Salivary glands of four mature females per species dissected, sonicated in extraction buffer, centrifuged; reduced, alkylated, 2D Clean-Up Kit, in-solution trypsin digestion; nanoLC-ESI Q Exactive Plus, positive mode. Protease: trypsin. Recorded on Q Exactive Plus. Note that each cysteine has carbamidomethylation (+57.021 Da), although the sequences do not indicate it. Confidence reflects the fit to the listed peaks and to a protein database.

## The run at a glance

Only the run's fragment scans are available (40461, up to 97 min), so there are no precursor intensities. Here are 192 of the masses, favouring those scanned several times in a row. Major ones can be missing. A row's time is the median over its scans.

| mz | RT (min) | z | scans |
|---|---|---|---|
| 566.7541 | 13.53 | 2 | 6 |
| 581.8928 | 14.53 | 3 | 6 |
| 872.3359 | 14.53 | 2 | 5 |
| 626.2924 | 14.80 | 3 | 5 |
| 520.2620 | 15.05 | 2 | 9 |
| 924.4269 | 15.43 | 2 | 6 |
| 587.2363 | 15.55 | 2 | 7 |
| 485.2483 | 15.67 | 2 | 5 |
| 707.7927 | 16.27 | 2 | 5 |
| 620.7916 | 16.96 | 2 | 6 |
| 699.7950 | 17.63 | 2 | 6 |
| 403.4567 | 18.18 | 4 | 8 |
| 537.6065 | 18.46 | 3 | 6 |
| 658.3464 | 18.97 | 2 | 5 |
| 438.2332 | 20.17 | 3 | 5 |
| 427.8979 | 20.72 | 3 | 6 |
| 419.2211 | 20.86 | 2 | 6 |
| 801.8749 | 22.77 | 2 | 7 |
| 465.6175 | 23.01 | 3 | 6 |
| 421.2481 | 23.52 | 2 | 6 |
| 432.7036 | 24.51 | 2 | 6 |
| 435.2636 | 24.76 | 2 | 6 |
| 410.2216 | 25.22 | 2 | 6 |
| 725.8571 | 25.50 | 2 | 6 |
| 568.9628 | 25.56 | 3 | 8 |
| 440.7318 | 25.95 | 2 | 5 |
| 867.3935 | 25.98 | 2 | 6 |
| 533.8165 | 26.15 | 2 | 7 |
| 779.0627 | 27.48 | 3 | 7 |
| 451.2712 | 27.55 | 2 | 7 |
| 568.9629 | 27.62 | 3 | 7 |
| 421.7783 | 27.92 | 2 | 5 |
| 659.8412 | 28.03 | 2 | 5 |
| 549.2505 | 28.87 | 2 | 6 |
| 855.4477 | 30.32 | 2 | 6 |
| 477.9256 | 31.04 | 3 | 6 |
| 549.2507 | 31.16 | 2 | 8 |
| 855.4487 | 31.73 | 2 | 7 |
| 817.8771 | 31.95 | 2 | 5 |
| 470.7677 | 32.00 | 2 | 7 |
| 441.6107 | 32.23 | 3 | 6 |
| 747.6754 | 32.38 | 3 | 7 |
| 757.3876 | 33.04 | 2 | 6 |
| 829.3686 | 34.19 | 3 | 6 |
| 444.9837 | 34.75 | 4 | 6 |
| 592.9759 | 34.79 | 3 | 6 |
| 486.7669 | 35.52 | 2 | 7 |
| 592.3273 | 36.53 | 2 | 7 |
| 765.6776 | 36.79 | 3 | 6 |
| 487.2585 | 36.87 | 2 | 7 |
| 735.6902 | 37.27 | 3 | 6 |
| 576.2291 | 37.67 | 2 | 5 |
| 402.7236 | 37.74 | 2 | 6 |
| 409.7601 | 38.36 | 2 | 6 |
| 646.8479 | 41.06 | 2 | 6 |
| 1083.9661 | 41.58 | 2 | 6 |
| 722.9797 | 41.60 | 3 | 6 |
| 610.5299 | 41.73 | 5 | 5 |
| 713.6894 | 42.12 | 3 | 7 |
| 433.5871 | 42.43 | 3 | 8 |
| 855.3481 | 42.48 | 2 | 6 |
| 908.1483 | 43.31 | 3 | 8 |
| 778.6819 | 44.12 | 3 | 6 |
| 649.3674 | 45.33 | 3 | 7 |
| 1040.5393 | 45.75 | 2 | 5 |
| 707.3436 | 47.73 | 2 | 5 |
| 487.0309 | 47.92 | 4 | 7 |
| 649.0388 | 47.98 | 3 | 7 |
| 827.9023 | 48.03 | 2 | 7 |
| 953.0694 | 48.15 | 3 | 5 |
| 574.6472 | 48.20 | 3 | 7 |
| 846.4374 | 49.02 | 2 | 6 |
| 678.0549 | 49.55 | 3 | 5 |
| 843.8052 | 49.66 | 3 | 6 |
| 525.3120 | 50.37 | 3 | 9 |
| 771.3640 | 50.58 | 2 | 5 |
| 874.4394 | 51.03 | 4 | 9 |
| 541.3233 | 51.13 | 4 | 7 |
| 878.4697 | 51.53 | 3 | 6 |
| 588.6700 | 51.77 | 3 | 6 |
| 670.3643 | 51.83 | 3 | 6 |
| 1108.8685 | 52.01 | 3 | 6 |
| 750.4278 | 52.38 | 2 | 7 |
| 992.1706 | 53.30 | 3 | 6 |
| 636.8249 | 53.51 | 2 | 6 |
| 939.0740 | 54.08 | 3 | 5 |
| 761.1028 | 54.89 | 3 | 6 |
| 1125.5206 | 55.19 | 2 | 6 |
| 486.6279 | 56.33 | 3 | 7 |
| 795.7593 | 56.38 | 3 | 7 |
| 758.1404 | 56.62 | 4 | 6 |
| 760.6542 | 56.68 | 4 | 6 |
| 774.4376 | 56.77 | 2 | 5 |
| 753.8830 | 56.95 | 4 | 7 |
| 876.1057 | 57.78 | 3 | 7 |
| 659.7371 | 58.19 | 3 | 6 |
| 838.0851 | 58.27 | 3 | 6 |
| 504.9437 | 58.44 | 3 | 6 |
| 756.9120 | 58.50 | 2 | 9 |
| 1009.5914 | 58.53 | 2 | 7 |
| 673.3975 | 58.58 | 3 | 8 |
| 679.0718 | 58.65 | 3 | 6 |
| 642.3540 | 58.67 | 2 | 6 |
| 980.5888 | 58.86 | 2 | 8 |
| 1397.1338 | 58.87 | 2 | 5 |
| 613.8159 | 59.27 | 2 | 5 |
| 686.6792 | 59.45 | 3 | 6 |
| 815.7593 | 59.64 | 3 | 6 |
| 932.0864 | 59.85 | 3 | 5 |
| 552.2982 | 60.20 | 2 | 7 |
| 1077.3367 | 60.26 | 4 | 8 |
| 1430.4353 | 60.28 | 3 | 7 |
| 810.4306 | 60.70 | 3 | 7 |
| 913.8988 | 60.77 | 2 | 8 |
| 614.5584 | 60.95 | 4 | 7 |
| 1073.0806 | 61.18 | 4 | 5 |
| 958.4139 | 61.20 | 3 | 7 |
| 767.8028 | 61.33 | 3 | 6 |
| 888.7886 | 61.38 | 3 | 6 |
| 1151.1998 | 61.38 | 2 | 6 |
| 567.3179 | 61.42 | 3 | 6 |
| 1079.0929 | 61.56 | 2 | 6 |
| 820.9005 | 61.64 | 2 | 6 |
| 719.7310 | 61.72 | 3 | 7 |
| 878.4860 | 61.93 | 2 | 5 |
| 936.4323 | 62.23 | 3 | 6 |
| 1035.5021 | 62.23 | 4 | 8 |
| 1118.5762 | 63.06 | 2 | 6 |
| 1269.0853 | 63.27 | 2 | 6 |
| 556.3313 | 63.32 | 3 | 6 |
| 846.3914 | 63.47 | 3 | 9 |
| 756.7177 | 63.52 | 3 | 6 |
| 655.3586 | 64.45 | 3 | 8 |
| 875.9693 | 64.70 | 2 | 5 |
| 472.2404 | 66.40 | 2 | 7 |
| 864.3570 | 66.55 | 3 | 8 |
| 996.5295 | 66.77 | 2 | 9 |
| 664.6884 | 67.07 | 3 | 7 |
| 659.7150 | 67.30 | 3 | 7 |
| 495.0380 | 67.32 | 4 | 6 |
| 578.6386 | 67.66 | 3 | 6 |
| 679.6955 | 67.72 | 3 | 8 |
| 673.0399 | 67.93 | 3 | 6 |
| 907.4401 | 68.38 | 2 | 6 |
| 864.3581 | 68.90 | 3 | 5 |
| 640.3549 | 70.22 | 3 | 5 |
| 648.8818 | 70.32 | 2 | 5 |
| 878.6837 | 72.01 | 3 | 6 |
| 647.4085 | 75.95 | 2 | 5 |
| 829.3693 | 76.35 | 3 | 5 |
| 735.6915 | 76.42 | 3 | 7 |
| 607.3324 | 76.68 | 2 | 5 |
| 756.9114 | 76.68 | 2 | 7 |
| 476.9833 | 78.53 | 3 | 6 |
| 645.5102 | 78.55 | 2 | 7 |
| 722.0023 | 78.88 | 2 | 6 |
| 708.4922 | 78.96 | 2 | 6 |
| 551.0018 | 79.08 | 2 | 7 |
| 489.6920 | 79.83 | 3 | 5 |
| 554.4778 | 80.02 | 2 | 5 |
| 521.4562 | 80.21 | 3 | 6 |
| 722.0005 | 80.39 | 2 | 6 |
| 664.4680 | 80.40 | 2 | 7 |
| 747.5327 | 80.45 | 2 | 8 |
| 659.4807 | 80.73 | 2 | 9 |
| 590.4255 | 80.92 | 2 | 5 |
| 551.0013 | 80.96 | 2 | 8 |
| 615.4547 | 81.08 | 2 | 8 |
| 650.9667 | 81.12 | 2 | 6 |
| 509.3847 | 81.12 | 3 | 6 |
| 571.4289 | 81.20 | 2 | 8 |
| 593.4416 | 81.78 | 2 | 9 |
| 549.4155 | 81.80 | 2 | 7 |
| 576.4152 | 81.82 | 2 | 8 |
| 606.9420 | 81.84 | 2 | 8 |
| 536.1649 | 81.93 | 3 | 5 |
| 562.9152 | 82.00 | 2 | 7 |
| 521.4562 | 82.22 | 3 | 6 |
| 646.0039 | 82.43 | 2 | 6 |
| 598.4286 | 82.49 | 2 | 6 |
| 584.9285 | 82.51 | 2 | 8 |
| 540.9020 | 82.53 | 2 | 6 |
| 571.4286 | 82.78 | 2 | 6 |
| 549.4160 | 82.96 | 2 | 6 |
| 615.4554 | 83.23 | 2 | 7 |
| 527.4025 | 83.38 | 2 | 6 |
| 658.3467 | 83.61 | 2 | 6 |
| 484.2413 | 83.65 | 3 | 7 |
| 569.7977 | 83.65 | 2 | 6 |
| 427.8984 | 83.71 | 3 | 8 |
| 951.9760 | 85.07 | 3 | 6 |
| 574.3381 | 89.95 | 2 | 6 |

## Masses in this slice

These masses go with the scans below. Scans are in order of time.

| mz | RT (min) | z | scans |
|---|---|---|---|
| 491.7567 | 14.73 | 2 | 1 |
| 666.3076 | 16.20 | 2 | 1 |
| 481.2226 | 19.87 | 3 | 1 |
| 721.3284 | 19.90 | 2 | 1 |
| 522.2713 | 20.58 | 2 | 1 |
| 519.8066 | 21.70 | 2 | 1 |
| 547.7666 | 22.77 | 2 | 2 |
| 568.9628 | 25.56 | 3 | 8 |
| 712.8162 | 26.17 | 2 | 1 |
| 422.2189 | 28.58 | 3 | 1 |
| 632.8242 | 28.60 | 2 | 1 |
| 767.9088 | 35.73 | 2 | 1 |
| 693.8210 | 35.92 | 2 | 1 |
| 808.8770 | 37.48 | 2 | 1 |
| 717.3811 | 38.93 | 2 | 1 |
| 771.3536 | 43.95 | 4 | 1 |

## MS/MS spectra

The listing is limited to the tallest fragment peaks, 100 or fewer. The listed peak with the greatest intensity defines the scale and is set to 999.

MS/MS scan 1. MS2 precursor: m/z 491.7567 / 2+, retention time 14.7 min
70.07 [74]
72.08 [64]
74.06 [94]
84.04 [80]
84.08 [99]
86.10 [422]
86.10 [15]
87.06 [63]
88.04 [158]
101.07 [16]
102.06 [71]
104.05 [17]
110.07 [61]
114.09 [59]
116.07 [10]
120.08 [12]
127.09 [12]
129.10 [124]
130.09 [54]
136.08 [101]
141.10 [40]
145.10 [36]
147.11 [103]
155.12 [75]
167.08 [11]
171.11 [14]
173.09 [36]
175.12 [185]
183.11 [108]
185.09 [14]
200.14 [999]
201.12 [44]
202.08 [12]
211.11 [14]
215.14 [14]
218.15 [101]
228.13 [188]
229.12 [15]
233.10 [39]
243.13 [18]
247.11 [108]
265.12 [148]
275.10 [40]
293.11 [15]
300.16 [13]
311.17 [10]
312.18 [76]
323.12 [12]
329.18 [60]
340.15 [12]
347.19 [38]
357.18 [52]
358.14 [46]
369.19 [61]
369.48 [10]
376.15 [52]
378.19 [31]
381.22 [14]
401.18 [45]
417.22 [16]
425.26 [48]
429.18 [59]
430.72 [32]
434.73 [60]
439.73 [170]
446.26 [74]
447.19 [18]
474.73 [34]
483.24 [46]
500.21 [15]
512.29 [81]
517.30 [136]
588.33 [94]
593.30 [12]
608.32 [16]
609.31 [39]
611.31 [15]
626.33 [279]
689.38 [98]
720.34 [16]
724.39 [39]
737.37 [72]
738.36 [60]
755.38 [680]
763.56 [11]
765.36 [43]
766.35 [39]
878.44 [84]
Fragment annotation: y1 +R = 175.12 | y2 +H = 312.18 | y3 +L = 425.26 | y4 +S = 512.29 | y5 +N = 626.33 | y6 +E = 755.38 | y6++ = 378.19 | y7++ +I = 434.73 | b2 +NI = 228.13 | b3 +E = 357.18 | y5-H2O = 608.32 | y5-NH3 = 609.31 | y6-H2O = 737.37 | y6-NH3 = 738.36 | y6-H2O++ = 369.19 | b2-NH3 = 211.11 | b3-NH3 = 340.15 | a1 = 87.06 | a2 = 200.14 | a3 = 329.18 | parent-NH3++ = 483.24 | int SL-H2O = 183.11 | int SL = 201.12 | int IE-CO = 215.14 | int IE = 243.13 | immonium E-H2O = 84.04 | immonium L/I = 86.10 | immonium E = 102.06 | immonium H = 110.07
First choice: NIENSLHR
Posterior probability: 0.99
Runners-up: -

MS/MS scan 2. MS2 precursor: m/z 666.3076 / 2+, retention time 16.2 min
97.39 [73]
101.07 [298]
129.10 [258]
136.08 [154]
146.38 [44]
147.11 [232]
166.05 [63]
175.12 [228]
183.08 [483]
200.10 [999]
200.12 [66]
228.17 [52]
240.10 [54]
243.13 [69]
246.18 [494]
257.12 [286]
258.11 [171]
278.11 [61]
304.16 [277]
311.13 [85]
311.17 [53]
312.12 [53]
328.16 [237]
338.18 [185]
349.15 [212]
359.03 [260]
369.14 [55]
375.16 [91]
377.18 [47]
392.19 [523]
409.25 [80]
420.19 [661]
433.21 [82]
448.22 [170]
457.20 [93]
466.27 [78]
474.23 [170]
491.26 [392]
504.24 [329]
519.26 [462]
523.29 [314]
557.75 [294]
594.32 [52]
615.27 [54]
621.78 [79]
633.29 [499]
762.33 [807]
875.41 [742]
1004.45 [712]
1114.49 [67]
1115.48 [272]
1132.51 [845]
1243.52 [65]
Fragment annotation: y1 +R = 175.12 | y2 +E = 304.16 | y3 +E = 433.21 | y4 +A = 504.24 | y5 +E = 633.29 | y6 +E = 762.33 | y7 +L = 875.41 | y8 +E = 1004.45 | y9 +Q = 1132.51 | b2 +AQ = 200.10 | b3 +Q = 328.16 | b4 +E = 457.20 | y5-H2O = 615.27 | y9-H2O = 1114.49 | y9-NH3 = 1115.48 | y9-H2O++ = 557.75 | y10-H2O++ = 621.78 | b2-NH3 = 183.08 | b3-NH3 = 311.13 | int QE-H2O = 240.10 | int EL = 243.13 | int QQ = 257.12 | int QE = 258.11 | immonium Q = 101.07
First choice: AQQELEEAEER
Posterior probability: 0.99
Runners-up: -

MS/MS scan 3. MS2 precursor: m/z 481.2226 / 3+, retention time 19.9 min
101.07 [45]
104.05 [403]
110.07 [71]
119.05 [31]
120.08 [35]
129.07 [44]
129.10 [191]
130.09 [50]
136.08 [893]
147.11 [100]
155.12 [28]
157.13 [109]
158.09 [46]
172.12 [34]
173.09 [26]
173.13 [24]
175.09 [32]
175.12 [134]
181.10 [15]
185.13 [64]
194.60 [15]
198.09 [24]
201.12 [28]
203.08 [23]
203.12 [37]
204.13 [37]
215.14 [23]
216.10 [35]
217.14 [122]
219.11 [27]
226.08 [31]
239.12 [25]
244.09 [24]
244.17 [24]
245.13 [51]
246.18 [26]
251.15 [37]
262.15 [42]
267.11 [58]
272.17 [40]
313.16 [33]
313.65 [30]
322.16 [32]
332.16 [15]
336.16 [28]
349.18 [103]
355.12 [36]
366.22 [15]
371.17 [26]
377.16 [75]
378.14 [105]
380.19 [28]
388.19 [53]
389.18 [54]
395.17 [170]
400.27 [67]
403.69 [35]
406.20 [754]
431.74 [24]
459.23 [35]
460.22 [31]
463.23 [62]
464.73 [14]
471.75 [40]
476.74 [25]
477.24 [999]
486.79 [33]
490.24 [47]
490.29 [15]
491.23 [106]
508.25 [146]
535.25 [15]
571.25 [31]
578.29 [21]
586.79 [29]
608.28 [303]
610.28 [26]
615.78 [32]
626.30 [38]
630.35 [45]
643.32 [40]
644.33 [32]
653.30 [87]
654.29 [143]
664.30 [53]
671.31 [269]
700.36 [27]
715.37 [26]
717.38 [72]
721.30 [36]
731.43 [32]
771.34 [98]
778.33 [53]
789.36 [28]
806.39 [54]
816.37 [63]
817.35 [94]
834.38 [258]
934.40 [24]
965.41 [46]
Fragment annotation: y1 +R = 175.12 | y2 +S = 262.15 | y3 +S = 349.18 | y4 +G = 406.20 | y5 +A = 477.24 | y5++ = 239.12 | y6 +M = 608.28 | y7 +Y = 771.34 | y8 +Y = 934.40 | b3 +QEH = 395.17 | b3++ = 198.09 | b4 +I = 508.25 | b5 +Y = 671.31 | b5++ = 336.16 | b6 +Y = 834.38 | b7 +M = 965.41 | y1-NH3 = 158.09 | y2-NH3 = 245.13 | y3-NH3 = 332.16 | y4-H2O = 388.19 | y4-NH3 = 389.18 | y4-H2O++ = 194.60 | y5-H2O = 459.23 | y5-NH3 = 460.22 | b3-H2O = 377.16 | b3-NH3 = 378.14 | b4-H2O = 490.24 | b4-NH3 = 491.23 | b5-H2O = 653.30 | b5-NH3 = 654.29 | b6-H2O = 816.37 | b6-NH3 = 817.35 | a1 = 101.07 | a5 = 643.32 | a6 = 806.39 | int AG = 129.07 | int MA-CO = 175.09 | int MA = 203.08 | int AGS = 216.10 | int HI = 251.15 | int EHI = 380.19 | immonium M = 104.05 | immonium H = 110.07 | immonium Y = 136.08
First choice: QEHIYYMAGSSR
Posterior probability: 0.99
Runners-up: -

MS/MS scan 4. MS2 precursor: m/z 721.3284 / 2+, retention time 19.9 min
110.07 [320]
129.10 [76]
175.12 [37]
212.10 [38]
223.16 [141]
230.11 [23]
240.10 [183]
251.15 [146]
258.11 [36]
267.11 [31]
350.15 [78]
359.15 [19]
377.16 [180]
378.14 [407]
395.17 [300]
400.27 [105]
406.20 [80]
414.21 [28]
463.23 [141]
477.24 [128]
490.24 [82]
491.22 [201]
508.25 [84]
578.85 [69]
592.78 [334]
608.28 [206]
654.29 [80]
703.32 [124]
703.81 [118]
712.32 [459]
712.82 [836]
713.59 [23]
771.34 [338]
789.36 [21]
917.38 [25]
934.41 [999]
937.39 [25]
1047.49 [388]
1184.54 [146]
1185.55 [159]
The same neutral mass as scan 3, in a different charge state and at about the same time. The peaks in common include scan 3's b3, b4, y1, y4, y5, y6, y7 and y8.
Fragment annotation: y1 +R = 175.12 | y4 +GSS = 406.20 | y5 +A = 477.24 | y6 +M = 608.28 | y7 +Y = 771.34 | y8 +Y = 934.41 | y9 +I = 1047.49 | y10 +H = 1184.54 | y10++ = 592.78 | b2 +QE = 258.11 | b3 +H = 395.17 | b4 +I = 508.25 | y8-NH3 = 917.38 | b2-H2O = 240.10 | b3-H2O = 377.16 | b3-NH3 = 378.14 | b4-H2O = 490.24 | b4-NH3 = 491.22 | b5-NH3 = 654.29 | a2 = 230.11 | parent-H2O++ = 712.32 | parent-NH3++ = 712.82 | int HI-CO = 223.16 | int HI = 251.15 | int EH = 267.11 | int HIY = 414.21 | immonium H = 110.07 | y10 isotope = 1185.55
First choice: QEHIYYMAGSSR
Posterior probability: 0.99
Runners-up: -

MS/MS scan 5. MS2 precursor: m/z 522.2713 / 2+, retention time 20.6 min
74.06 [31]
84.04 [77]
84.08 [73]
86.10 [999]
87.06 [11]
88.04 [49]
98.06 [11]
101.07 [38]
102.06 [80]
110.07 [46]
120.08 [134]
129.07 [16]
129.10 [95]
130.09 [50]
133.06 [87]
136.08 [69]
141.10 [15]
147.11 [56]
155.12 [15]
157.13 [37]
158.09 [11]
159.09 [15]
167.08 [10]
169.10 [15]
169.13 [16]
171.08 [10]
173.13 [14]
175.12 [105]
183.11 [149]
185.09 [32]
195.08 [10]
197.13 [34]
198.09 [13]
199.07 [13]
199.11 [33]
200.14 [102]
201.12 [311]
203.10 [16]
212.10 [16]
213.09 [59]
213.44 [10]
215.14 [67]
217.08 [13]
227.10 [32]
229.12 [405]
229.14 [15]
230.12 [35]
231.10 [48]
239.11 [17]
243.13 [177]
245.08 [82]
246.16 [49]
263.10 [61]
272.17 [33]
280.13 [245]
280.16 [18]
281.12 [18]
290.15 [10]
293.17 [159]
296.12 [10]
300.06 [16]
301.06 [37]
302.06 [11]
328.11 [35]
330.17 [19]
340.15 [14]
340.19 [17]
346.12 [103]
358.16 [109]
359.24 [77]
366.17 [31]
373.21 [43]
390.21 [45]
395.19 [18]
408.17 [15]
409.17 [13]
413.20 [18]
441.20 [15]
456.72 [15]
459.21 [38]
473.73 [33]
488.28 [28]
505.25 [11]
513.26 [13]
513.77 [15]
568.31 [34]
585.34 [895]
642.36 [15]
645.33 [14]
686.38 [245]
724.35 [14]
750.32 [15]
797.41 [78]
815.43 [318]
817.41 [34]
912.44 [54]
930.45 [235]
Fragment annotation: y1 +R = 175.12 | y2 +A = 246.16 | y3 +L = 359.24 | y4 +E = 488.28 | y5 +P = 585.34 | y5++ = 293.17 | y6 +T = 686.38 | y7 +E = 815.43 | y8 +D = 930.45 | b2 +LD = 229.12 | b3 +E = 358.16 | b4 +T = 459.21 | y1-NH3 = 158.09 | y5-NH3 = 568.31 | y7-H2O = 797.41 | y8-H2O = 912.44 | y8-H2O++ = 456.72 | b3-H2O = 340.15 | b4-H2O = 441.20 | a2 = 201.12 | a3 = 330.17 | parent-H2O++ = 513.26 | int TP = 199.11 | int ET-CO = 203.10 | int ET-H2O = 213.09 | int EL-CO = 215.14 | int DE-CO = 217.08 | int PE = 227.10 | int ET = 231.10 | int EL = 243.13 | int DE = 245.08 | int DET-H2O = 328.11 | int PEL = 340.19 | int DET = 346.12 | immonium T = 74.06 | immonium E-H2O = 84.04 | immonium L/I = 86.10 | immonium D = 88.04 | immonium E = 102.06 | b2 isotope = 230.12
First choice: LDETPELAR
Posterior probability: 0.99
Runners-up: -

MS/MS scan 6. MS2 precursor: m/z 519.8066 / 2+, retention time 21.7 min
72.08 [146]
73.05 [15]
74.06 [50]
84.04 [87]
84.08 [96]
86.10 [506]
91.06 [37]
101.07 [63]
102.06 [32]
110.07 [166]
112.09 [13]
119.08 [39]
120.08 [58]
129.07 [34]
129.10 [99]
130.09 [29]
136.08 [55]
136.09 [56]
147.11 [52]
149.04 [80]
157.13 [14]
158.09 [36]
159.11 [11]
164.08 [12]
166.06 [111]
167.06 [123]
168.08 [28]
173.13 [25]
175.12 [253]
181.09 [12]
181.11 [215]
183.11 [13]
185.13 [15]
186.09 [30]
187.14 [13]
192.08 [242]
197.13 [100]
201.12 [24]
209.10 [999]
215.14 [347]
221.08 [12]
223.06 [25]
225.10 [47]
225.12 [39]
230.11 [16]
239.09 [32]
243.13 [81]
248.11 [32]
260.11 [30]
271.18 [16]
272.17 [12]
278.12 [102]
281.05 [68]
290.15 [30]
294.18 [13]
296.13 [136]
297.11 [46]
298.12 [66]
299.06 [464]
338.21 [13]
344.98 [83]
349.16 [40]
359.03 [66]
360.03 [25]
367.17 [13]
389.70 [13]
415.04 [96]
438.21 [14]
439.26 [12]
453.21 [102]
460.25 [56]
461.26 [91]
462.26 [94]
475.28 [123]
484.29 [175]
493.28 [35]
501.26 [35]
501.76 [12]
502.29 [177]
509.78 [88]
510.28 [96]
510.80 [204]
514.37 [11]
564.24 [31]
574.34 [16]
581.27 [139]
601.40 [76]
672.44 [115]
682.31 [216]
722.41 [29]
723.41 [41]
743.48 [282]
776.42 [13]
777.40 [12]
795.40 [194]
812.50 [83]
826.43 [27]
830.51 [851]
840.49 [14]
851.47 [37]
Fragment annotation: y1 +R = 175.12 | y4 +IIL = 514.37 | y5 +S = 601.40 | y6 +A = 672.44 | y7 +A = 743.48 | y8 +S = 830.51 | y9++ +H = 484.29 | b2 +AH = 209.10 | b3 +S = 296.13 | b4 +A = 367.17 | b5 +A = 438.21 | y1-NH3 = 158.09 | y2-NH3 = 271.18 | y8-H2O = 812.50 | y9-H2O++ = 475.28 | b3-H2O = 278.12 | b4-H2O = 349.16 | a2 = 181.11 | parent-H2O++ = 510.80 | int SI-CO = 173.13 | int SI-H2O = 183.11 | int SI = 201.12 | int HS = 225.10 | int SAA = 230.11 | immonium L/I = 86.10 | immonium H = 110.07 | immonium R-NH3 = 112.09
First choice: AHSAASIILR
Posterior probability: 0.99
Runners-up: -
Likely co-fragmented peptide: EILTQYDR/2 at m/z 519.27, with b2 = 243.13 | y2 = 290.15 | y3 = 453.21 | y4 = 581.27 | y5 = 682.31 | y6 = 795.40

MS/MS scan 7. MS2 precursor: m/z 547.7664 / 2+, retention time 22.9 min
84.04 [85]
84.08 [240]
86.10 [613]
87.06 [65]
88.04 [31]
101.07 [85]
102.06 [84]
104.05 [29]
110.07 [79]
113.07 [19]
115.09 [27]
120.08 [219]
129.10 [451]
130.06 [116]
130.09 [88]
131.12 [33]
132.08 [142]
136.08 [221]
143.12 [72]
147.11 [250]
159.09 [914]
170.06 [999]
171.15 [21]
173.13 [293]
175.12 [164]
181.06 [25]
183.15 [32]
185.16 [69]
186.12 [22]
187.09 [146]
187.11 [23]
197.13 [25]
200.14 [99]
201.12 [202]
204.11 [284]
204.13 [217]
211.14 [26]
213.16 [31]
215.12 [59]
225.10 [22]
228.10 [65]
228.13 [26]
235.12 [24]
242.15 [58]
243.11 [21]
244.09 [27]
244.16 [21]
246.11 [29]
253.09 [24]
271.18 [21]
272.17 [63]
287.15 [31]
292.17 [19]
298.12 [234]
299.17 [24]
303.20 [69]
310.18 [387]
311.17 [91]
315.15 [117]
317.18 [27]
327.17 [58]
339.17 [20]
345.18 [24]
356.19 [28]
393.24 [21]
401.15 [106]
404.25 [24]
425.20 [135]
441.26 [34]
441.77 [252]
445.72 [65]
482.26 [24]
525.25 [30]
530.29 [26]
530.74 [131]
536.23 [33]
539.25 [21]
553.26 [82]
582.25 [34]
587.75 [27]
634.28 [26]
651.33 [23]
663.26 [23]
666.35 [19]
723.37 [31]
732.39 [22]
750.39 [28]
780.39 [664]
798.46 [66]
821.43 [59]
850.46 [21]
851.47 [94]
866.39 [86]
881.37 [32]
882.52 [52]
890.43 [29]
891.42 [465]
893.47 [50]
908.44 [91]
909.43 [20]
Fragment annotation: y1 +K = 147.11 | y2 +Y = 310.18 | y3 +D = 425.20 | y4 +Q = 553.26 | y5 +I = 666.35 | y6 +G = 723.37 | y7 +G = 780.39 | y8 +Q = 908.44 | b2 +WQ = 315.15 | y1-H2O = 129.10 | y1-NH3 = 130.09 | y2-H2O = 292.17 | y4-NH3 = 536.23 | y8-H2O = 890.43 | y8-NH3 = 891.42 | y8-H2O++ = 445.72 | b2-NH3 = 298.12 | b5-NH3 = 525.25 | a2 = 287.15 | parent-NH3++ = 539.25 | int GGI = 228.13 | int IQ = 242.15 | int QGG = 243.11 | int QD = 244.09 | int GIQ = 299.17 | int QGGI = 356.19 | immonium Q-NH3 = 84.04 | immonium K-NH3 = 84.08 | immonium L/I = 86.10 | immonium D = 88.04 | immonium Q = 101.07 | immonium Y = 136.08 | immonium W = 159.09
First choice: WQGGIQDYK
Posterior probability: 0.99
Runners-up: -

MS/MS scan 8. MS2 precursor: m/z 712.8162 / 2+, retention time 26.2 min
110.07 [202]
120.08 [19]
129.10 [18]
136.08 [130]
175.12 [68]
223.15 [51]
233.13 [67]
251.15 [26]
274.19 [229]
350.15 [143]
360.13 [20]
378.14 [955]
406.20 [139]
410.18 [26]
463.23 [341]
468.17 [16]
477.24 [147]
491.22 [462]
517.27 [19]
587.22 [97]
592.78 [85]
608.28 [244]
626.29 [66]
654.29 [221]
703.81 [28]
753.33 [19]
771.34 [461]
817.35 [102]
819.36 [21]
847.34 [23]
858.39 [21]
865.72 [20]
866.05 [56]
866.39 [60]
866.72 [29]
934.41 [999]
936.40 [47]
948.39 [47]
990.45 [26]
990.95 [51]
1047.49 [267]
Compared with scan 4, the neutral mass is about 17.02 Da lighter. The peaks in common include scan 4's y1, y4, y5, y6, y7, y8, y9 and y10++. Moved by the same mass: that scan's b3 to 378.14, b4 to 491.22.
Fragment annotation: y1 +R = 175.12 | y4 +GSS = 406.20 | y5 +A = 477.24 | y6 +M = 608.28 | y7 +Y = 771.34 | y8 +Y = 934.41 | y9 +I = 1047.49 | y10++ +H = 592.78 | b3 +(pyro)-QEH = 378.14 | b4 +I = 491.22 | b5 +Y = 654.29 | b6 +Y = 817.35 | b7 +M = 948.39 | y7-H2O = 753.33 | b3-H2O = 360.13 | a3 = 350.15 | a4 = 463.23 | a5 = 626.29 | parent-H2O++ = 703.81 | int HI-CO = 223.15 | int HI = 251.15 | immonium H = 110.07 | immonium Y = 136.08
First choice: (pyro)-QEHIYYMAGSSR
Posterior probability: 0.99
Runners-up: -

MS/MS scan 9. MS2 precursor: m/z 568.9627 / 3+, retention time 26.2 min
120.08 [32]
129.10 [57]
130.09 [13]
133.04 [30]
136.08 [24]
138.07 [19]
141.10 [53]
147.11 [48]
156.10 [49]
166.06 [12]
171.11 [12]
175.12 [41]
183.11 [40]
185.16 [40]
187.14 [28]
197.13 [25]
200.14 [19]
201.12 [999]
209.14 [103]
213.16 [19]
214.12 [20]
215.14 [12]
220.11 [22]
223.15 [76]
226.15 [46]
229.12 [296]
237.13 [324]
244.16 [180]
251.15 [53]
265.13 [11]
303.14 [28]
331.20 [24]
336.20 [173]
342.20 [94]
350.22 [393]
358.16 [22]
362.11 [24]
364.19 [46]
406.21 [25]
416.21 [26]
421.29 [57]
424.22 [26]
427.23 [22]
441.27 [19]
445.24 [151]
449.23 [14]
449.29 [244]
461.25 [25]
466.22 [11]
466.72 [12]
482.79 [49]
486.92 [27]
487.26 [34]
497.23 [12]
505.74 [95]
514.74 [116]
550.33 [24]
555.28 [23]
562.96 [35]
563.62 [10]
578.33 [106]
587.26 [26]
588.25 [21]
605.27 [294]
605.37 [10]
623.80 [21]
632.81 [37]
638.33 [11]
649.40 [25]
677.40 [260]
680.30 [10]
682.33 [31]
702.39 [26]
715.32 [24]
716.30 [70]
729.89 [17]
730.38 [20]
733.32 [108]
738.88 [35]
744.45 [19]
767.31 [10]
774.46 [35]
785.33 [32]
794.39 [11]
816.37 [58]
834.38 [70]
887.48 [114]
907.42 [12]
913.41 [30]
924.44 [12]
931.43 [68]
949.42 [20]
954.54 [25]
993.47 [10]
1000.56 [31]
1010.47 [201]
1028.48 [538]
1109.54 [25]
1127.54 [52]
Fragment annotation: nothing assigned
First choice: no reliable match

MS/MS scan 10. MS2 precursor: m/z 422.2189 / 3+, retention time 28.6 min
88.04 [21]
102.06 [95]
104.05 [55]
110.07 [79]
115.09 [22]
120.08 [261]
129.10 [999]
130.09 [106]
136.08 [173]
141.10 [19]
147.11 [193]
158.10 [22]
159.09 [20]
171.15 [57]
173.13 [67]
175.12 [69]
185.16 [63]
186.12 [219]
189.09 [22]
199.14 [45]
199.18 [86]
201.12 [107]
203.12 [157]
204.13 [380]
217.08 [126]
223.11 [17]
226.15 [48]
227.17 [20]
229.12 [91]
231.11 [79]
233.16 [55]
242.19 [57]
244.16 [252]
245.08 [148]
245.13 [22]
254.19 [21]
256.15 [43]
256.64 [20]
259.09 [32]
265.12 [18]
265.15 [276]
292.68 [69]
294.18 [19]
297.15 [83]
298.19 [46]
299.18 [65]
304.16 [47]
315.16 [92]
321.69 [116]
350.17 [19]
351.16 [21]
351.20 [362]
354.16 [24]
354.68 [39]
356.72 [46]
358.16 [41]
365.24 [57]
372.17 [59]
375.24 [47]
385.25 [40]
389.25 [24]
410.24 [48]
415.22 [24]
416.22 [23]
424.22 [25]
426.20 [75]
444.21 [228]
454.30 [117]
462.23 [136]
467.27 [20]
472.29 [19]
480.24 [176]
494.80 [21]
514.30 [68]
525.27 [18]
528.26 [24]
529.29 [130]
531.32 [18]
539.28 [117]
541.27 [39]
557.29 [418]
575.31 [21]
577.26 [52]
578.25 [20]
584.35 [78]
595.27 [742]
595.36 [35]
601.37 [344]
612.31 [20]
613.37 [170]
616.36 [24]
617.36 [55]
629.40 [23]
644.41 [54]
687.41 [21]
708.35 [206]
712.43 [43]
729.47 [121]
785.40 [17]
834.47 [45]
Fragment annotation: y1 +K = 147.11 | y2 +G = 204.13 | y3 +F = 351.20 | y4 +E = 480.24 | y5 +D = 595.27 | y6 +L = 708.35 | y6++ = 354.68 | b2 +GK = 186.12 | b3 +E = 315.16 | b4 +E = 444.21 | b5 +I = 557.29 | b7 +LD = 785.40 | y1-H2O = 129.10 | y1-NH3 = 130.09 | y4-H2O = 462.23 | y5-H2O = 577.26 | b3-H2O = 297.15 | b4-H2O = 426.20 | b5-H2O = 539.28 | a5 = 529.29 | parent-H2O+++ = 416.22 | int IL-CO = 199.18 | int LD-CO = 201.12 | int DE-CO = 217.08 | int IL = 227.17 | int LD = 229.12 | int DE = 245.08 | int EE = 259.09 | int EEI-H2O = 354.16 | int LDE = 358.16 | int EEI = 372.17 | immonium D = 88.04 | immonium E = 102.06 | immonium F = 120.08
First choice: GKEEILDEFGK
Posterior probability: 0.99
Runners-up: -

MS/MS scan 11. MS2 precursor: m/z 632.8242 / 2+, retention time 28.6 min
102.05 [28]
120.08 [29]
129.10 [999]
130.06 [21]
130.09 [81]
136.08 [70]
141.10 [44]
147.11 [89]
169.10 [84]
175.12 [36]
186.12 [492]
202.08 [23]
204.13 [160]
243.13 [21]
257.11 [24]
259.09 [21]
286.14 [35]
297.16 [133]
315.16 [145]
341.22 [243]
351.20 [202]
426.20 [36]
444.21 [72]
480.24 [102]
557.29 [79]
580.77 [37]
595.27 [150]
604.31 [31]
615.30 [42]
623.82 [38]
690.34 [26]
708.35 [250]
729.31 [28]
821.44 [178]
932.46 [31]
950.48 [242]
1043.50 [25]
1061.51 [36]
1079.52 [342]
The same neutral mass as scan 10, at another charge and at about the same time. The peaks in common include scan 10's b4, b5, y1, y2, y3, y4, y5 and y6.
Fragment annotation: y1 +K = 147.11 | y2 +G = 204.13 | y3 +F = 351.20 | y4 +E = 480.24 | y5 +D = 595.27 | y6 +L = 708.35 | y7 +I = 821.44 | y8 +E = 950.48 | y9 +E = 1079.52 | y10++ +K = 604.31 | b2 +GK = 186.12 | b3 +E = 315.16 | b4 +E = 444.21 | b5 +I = 557.29 | b9 = 1061.51 | y1-H2O = 129.10 | y1-NH3 = 130.09 | y6-H2O = 690.34 | y8-H2O = 932.46 | b2-NH3 = 169.10 | b3-H2O = 297.16 | b4-H2O = 426.20 | b9-H2O = 1043.50 | parent-H2O++ = 623.82 | int EI = 243.13 | int EE = 259.09 | immonium E = 102.05 | immonium F = 120.08
First choice: GKEEILDEFGK
Posterior probability: 0.99
Runners-up: -

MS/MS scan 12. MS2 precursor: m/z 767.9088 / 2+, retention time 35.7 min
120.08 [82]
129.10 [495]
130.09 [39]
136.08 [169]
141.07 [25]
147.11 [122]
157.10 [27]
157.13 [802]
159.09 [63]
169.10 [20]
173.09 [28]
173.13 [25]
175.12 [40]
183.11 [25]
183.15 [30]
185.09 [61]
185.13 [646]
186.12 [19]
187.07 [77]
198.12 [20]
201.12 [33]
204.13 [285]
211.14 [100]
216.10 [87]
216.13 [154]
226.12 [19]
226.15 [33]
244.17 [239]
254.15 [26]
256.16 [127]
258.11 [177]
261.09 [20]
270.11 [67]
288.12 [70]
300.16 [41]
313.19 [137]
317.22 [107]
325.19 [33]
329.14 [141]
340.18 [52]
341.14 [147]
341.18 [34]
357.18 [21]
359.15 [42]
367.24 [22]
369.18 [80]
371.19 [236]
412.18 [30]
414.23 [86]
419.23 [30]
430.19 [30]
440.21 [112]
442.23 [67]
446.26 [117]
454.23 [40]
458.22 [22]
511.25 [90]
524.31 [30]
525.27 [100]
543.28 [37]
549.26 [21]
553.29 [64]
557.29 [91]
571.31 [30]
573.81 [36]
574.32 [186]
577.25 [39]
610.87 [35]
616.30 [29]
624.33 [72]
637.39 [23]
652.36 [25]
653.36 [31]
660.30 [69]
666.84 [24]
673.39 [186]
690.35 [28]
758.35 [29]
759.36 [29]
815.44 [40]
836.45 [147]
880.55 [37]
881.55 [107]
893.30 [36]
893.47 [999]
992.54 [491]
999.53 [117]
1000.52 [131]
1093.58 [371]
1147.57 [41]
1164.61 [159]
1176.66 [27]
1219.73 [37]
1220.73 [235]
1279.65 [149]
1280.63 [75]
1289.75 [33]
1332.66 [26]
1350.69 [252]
Fragment annotation: nothing assigned
First choice: none found

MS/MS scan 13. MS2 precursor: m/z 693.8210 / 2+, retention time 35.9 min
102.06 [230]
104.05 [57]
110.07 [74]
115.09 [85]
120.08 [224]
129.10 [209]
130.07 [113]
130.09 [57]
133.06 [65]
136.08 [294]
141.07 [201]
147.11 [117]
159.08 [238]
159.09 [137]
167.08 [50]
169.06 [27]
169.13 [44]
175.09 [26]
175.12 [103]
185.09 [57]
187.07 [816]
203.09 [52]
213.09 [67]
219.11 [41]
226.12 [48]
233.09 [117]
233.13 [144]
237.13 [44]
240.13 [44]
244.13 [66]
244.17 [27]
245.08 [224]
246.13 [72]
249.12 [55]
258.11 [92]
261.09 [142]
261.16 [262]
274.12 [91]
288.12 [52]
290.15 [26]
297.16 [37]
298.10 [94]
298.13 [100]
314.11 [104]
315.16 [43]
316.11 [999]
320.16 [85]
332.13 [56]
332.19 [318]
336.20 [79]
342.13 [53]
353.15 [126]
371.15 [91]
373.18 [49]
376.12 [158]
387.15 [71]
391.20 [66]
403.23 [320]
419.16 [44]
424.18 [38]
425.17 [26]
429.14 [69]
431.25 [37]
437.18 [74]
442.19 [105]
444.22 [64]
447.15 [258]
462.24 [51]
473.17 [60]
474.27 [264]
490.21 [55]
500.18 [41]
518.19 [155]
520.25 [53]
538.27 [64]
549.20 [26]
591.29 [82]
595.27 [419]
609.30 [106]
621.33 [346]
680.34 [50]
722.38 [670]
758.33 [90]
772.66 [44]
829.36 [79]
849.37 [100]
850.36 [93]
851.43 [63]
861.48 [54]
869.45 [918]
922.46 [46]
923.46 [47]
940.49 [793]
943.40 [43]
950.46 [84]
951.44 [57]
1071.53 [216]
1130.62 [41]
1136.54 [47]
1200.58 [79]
Fragment annotation: y1 +K = 147.11 | y2 +N = 261.16 | y3 +A = 332.19 | y4 +A = 403.23 | y5 +A = 474.27 | y6 +F = 621.33 | y7 +T = 722.38 | y8 +F = 869.45 | y9 +A = 940.49 | y10 +M = 1071.53 | y11 +E = 1200.58 | b2 +AD = 187.07 | b3 +E = 316.11 | b4 +M = 447.15 | b5 +A = 518.19 | y1-H2O = 129.10 | y1-NH3 = 130.09 | y2-NH3 = 244.13 | y3-NH3 = 315.16 | y9-NH3 = 923.46 | y9-NH3++ = 462.24 | b2-H2O = 169.06 | b3-H2O = 298.10 | b4-H2O = 429.14 | b5-H2O = 500.18 | a2 = 159.08 | a3 = 288.12 | a4 = 419.16 | int MA-CO = 175.09 | int MA = 203.09 | int AF = 219.11 | int EM-CO = 233.09 | int DE = 245.08 | int FT = 249.12 | int EM = 261.09 | int FAA = 290.15 | int EMA-H2O = 314.11 | int AFT = 320.16 | int EMA = 332.13 | int DEM = 376.12 | int TFAA = 391.20 | immonium E = 102.06 | immonium M = 104.05 | immonium F = 120.08
First choice: ADEMAFTFAAANK
Posterior probability: 0.99
Runners-up: -

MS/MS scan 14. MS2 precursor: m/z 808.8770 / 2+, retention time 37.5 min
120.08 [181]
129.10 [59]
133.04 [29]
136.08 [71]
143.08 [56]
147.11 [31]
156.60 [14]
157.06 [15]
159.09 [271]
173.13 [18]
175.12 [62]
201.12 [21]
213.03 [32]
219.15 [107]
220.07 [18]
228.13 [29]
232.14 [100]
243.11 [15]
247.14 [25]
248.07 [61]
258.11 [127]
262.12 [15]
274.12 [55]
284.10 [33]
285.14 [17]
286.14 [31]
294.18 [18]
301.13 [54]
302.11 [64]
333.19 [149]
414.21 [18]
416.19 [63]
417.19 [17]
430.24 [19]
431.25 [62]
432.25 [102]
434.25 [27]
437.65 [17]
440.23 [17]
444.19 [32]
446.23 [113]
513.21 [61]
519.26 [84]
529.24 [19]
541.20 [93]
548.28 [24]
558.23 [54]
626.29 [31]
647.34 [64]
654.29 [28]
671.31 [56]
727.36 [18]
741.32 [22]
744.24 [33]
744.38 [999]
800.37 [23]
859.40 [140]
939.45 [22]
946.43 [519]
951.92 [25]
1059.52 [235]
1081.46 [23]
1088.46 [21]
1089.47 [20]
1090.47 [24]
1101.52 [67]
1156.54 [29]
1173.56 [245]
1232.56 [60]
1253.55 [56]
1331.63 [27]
Fragment annotation: y1 +R = 175.12 | y2 +G = 232.14 | y3 +T = 333.19 | y4 +W = 519.26 | y6 +PQ = 744.38 | y7 +D = 859.40 | y8 +S = 946.43 | y9 +L = 1059.52 | y10 +N = 1173.56 | b2 +AA = 143.08 | b3 +D = 258.11 | b4 +W = 444.19 | b5 +N = 558.23 | b6 +L = 671.31 | y10-NH3 = 1156.54 | b5-NH3 = 541.20 | b6-NH3 = 654.29 | b7-NH3 = 741.32 | b10-NH3 = 1081.46 | a4 = 416.19 | parent-NH3++ = 800.37 | int LS-CO = 173.13 | int LS = 201.12 | int NL = 228.13 | int DW-CO = 274.12 | int WN = 301.13 | int DW = 302.11 | int WNL = 414.21 | int DWNL = 529.24 | immonium W = 159.09
First choice: AADWNLSDPQWTGR
Posterior probability: 0.99
Runners-up: -

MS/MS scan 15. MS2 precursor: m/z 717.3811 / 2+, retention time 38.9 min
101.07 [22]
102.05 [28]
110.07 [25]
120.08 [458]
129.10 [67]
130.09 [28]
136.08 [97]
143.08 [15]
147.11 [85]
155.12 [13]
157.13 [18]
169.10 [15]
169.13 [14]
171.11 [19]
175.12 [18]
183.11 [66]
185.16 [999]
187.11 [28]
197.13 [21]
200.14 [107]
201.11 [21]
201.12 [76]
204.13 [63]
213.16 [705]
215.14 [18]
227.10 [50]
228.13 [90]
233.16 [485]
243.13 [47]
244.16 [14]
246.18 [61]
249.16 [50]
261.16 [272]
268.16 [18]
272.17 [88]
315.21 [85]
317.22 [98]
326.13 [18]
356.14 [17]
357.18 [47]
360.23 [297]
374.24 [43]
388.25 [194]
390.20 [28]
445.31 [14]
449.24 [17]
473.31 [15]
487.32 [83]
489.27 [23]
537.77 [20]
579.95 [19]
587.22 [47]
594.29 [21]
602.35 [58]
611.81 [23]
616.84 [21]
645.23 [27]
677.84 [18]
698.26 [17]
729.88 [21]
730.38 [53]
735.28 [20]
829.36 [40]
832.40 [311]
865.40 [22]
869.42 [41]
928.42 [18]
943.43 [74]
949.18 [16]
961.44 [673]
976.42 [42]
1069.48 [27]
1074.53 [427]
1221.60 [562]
Fragment annotation: y1 +K = 147.11 | y2 +V = 246.18 | y3 +A = 317.22 | y4 +A = 388.25 | y5 +V = 487.32 | y9 = 961.44 | y10 +L = 1074.53 | y10++ = 537.77 | y11 +F = 1221.60 | b2 +VI = 213.16 | b3 +F = 360.23 | b4 +L = 473.31 | b5 +E = 602.35 | b7 +DD = 832.40 | y1-H2O = 129.10 | y1-NH3 = 130.09 | y9-H2O = 943.43 | a2 = 185.16 | a4 = 445.31 | int AA = 143.08 | int VA = 171.11 | int LE-CO = 215.14 | int IF-CO = 233.16 | int LE = 243.13 | int IF = 261.16 | int DVAA = 357.18 | int IFL = 374.24 | int FLE = 390.20 | immonium E = 102.05 | immonium F = 120.08
First choice: VIFLEDDDVAAVK
Posterior probability: 0.99
Runners-up: -

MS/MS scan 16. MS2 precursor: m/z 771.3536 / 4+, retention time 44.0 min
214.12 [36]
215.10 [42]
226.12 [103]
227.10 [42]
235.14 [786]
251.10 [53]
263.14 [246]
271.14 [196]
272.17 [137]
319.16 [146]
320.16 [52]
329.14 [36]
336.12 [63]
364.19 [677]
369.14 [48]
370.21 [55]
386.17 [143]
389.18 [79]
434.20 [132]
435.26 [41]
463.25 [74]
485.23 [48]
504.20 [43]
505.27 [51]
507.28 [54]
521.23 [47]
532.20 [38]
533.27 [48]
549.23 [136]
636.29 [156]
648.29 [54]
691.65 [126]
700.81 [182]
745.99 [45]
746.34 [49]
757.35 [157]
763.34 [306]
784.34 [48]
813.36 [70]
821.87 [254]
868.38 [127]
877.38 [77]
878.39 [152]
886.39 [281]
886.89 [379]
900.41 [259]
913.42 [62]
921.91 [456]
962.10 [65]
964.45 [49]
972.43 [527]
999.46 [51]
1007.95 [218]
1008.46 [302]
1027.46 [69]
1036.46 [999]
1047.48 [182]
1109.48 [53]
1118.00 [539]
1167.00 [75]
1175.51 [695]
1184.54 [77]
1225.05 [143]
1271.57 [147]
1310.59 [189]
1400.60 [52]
Fragment annotation: y7 = 763.34 | y8 +H = 900.41 | y9 +F = 1047.48 | y10 +H = 1184.54 | y11 +S = 1271.57 | y11++ = 636.29 | y12 +E = 1400.60 | y12++ = 700.81 | y13++ +L = 757.35 | y14++ +E = 821.87 | y15++ +E = 886.39 | y16++ +A = 921.91 | y17++ +T = 972.43 | y18++ +A = 1007.95 | y19++ +G = 1036.46 | y20++ +Y = 1118.00 | y21++ +D = 1175.51 | y22++ +V = 1225.05 | y24++ +GN = 1310.59 | b3 +SIY = 364.19 | b4 +V = 463.25 | y14-NH3++ = 813.36 | y15-H2O++ = 877.38 | y19-H2O++ = 1027.46 | y20-NH3++ = 1109.48 | y21-NH3++ = 1167.00 | a4 = 435.26 | int NV = 214.12 | int VD = 215.10 | int YV-CO = 235.14 | int YV = 263.14 | int VGN = 271.14 | int YVG = 320.16 | int NVD = 329.14 | int DYG = 336.12 | int VGNV = 370.21 | int GNVD = 386.17 | int YVGN = 434.20 | y15++ isotope = 886.89 | y18++ isotope = 1008.46
First choice: SIYVGNVDYGATAEELESHFHGCGSINR
Posterior probability: 0.99
Runners-up: -

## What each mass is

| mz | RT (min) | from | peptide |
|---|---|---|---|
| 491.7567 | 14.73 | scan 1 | NIENSLHR |
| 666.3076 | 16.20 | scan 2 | AQQELEEAEER |
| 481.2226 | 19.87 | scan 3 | QEHIYYMAGSSR |
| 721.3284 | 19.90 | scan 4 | QEHIYYMAGSSR |
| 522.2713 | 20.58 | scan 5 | LDETPELAR |
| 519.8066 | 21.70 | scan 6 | AHSAASIILR |
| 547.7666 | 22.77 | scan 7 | WQGGIQDYK |
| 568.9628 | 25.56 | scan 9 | unknown |
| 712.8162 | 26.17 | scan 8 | (pyro)-QEHIYYMAGSSR |
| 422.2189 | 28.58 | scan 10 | GKEEILDEFGK |
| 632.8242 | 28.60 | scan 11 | GKEEILDEFGK |
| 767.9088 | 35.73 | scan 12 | unknown |
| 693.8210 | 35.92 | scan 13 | ADEMAFTFAAANK |
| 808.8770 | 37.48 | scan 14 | AADWNLSDPQWTGR |
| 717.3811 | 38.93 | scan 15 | VIFLEDDDVAAVK |
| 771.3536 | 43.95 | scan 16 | SIYVGNVDYGATAEELESHFHGCGSINR |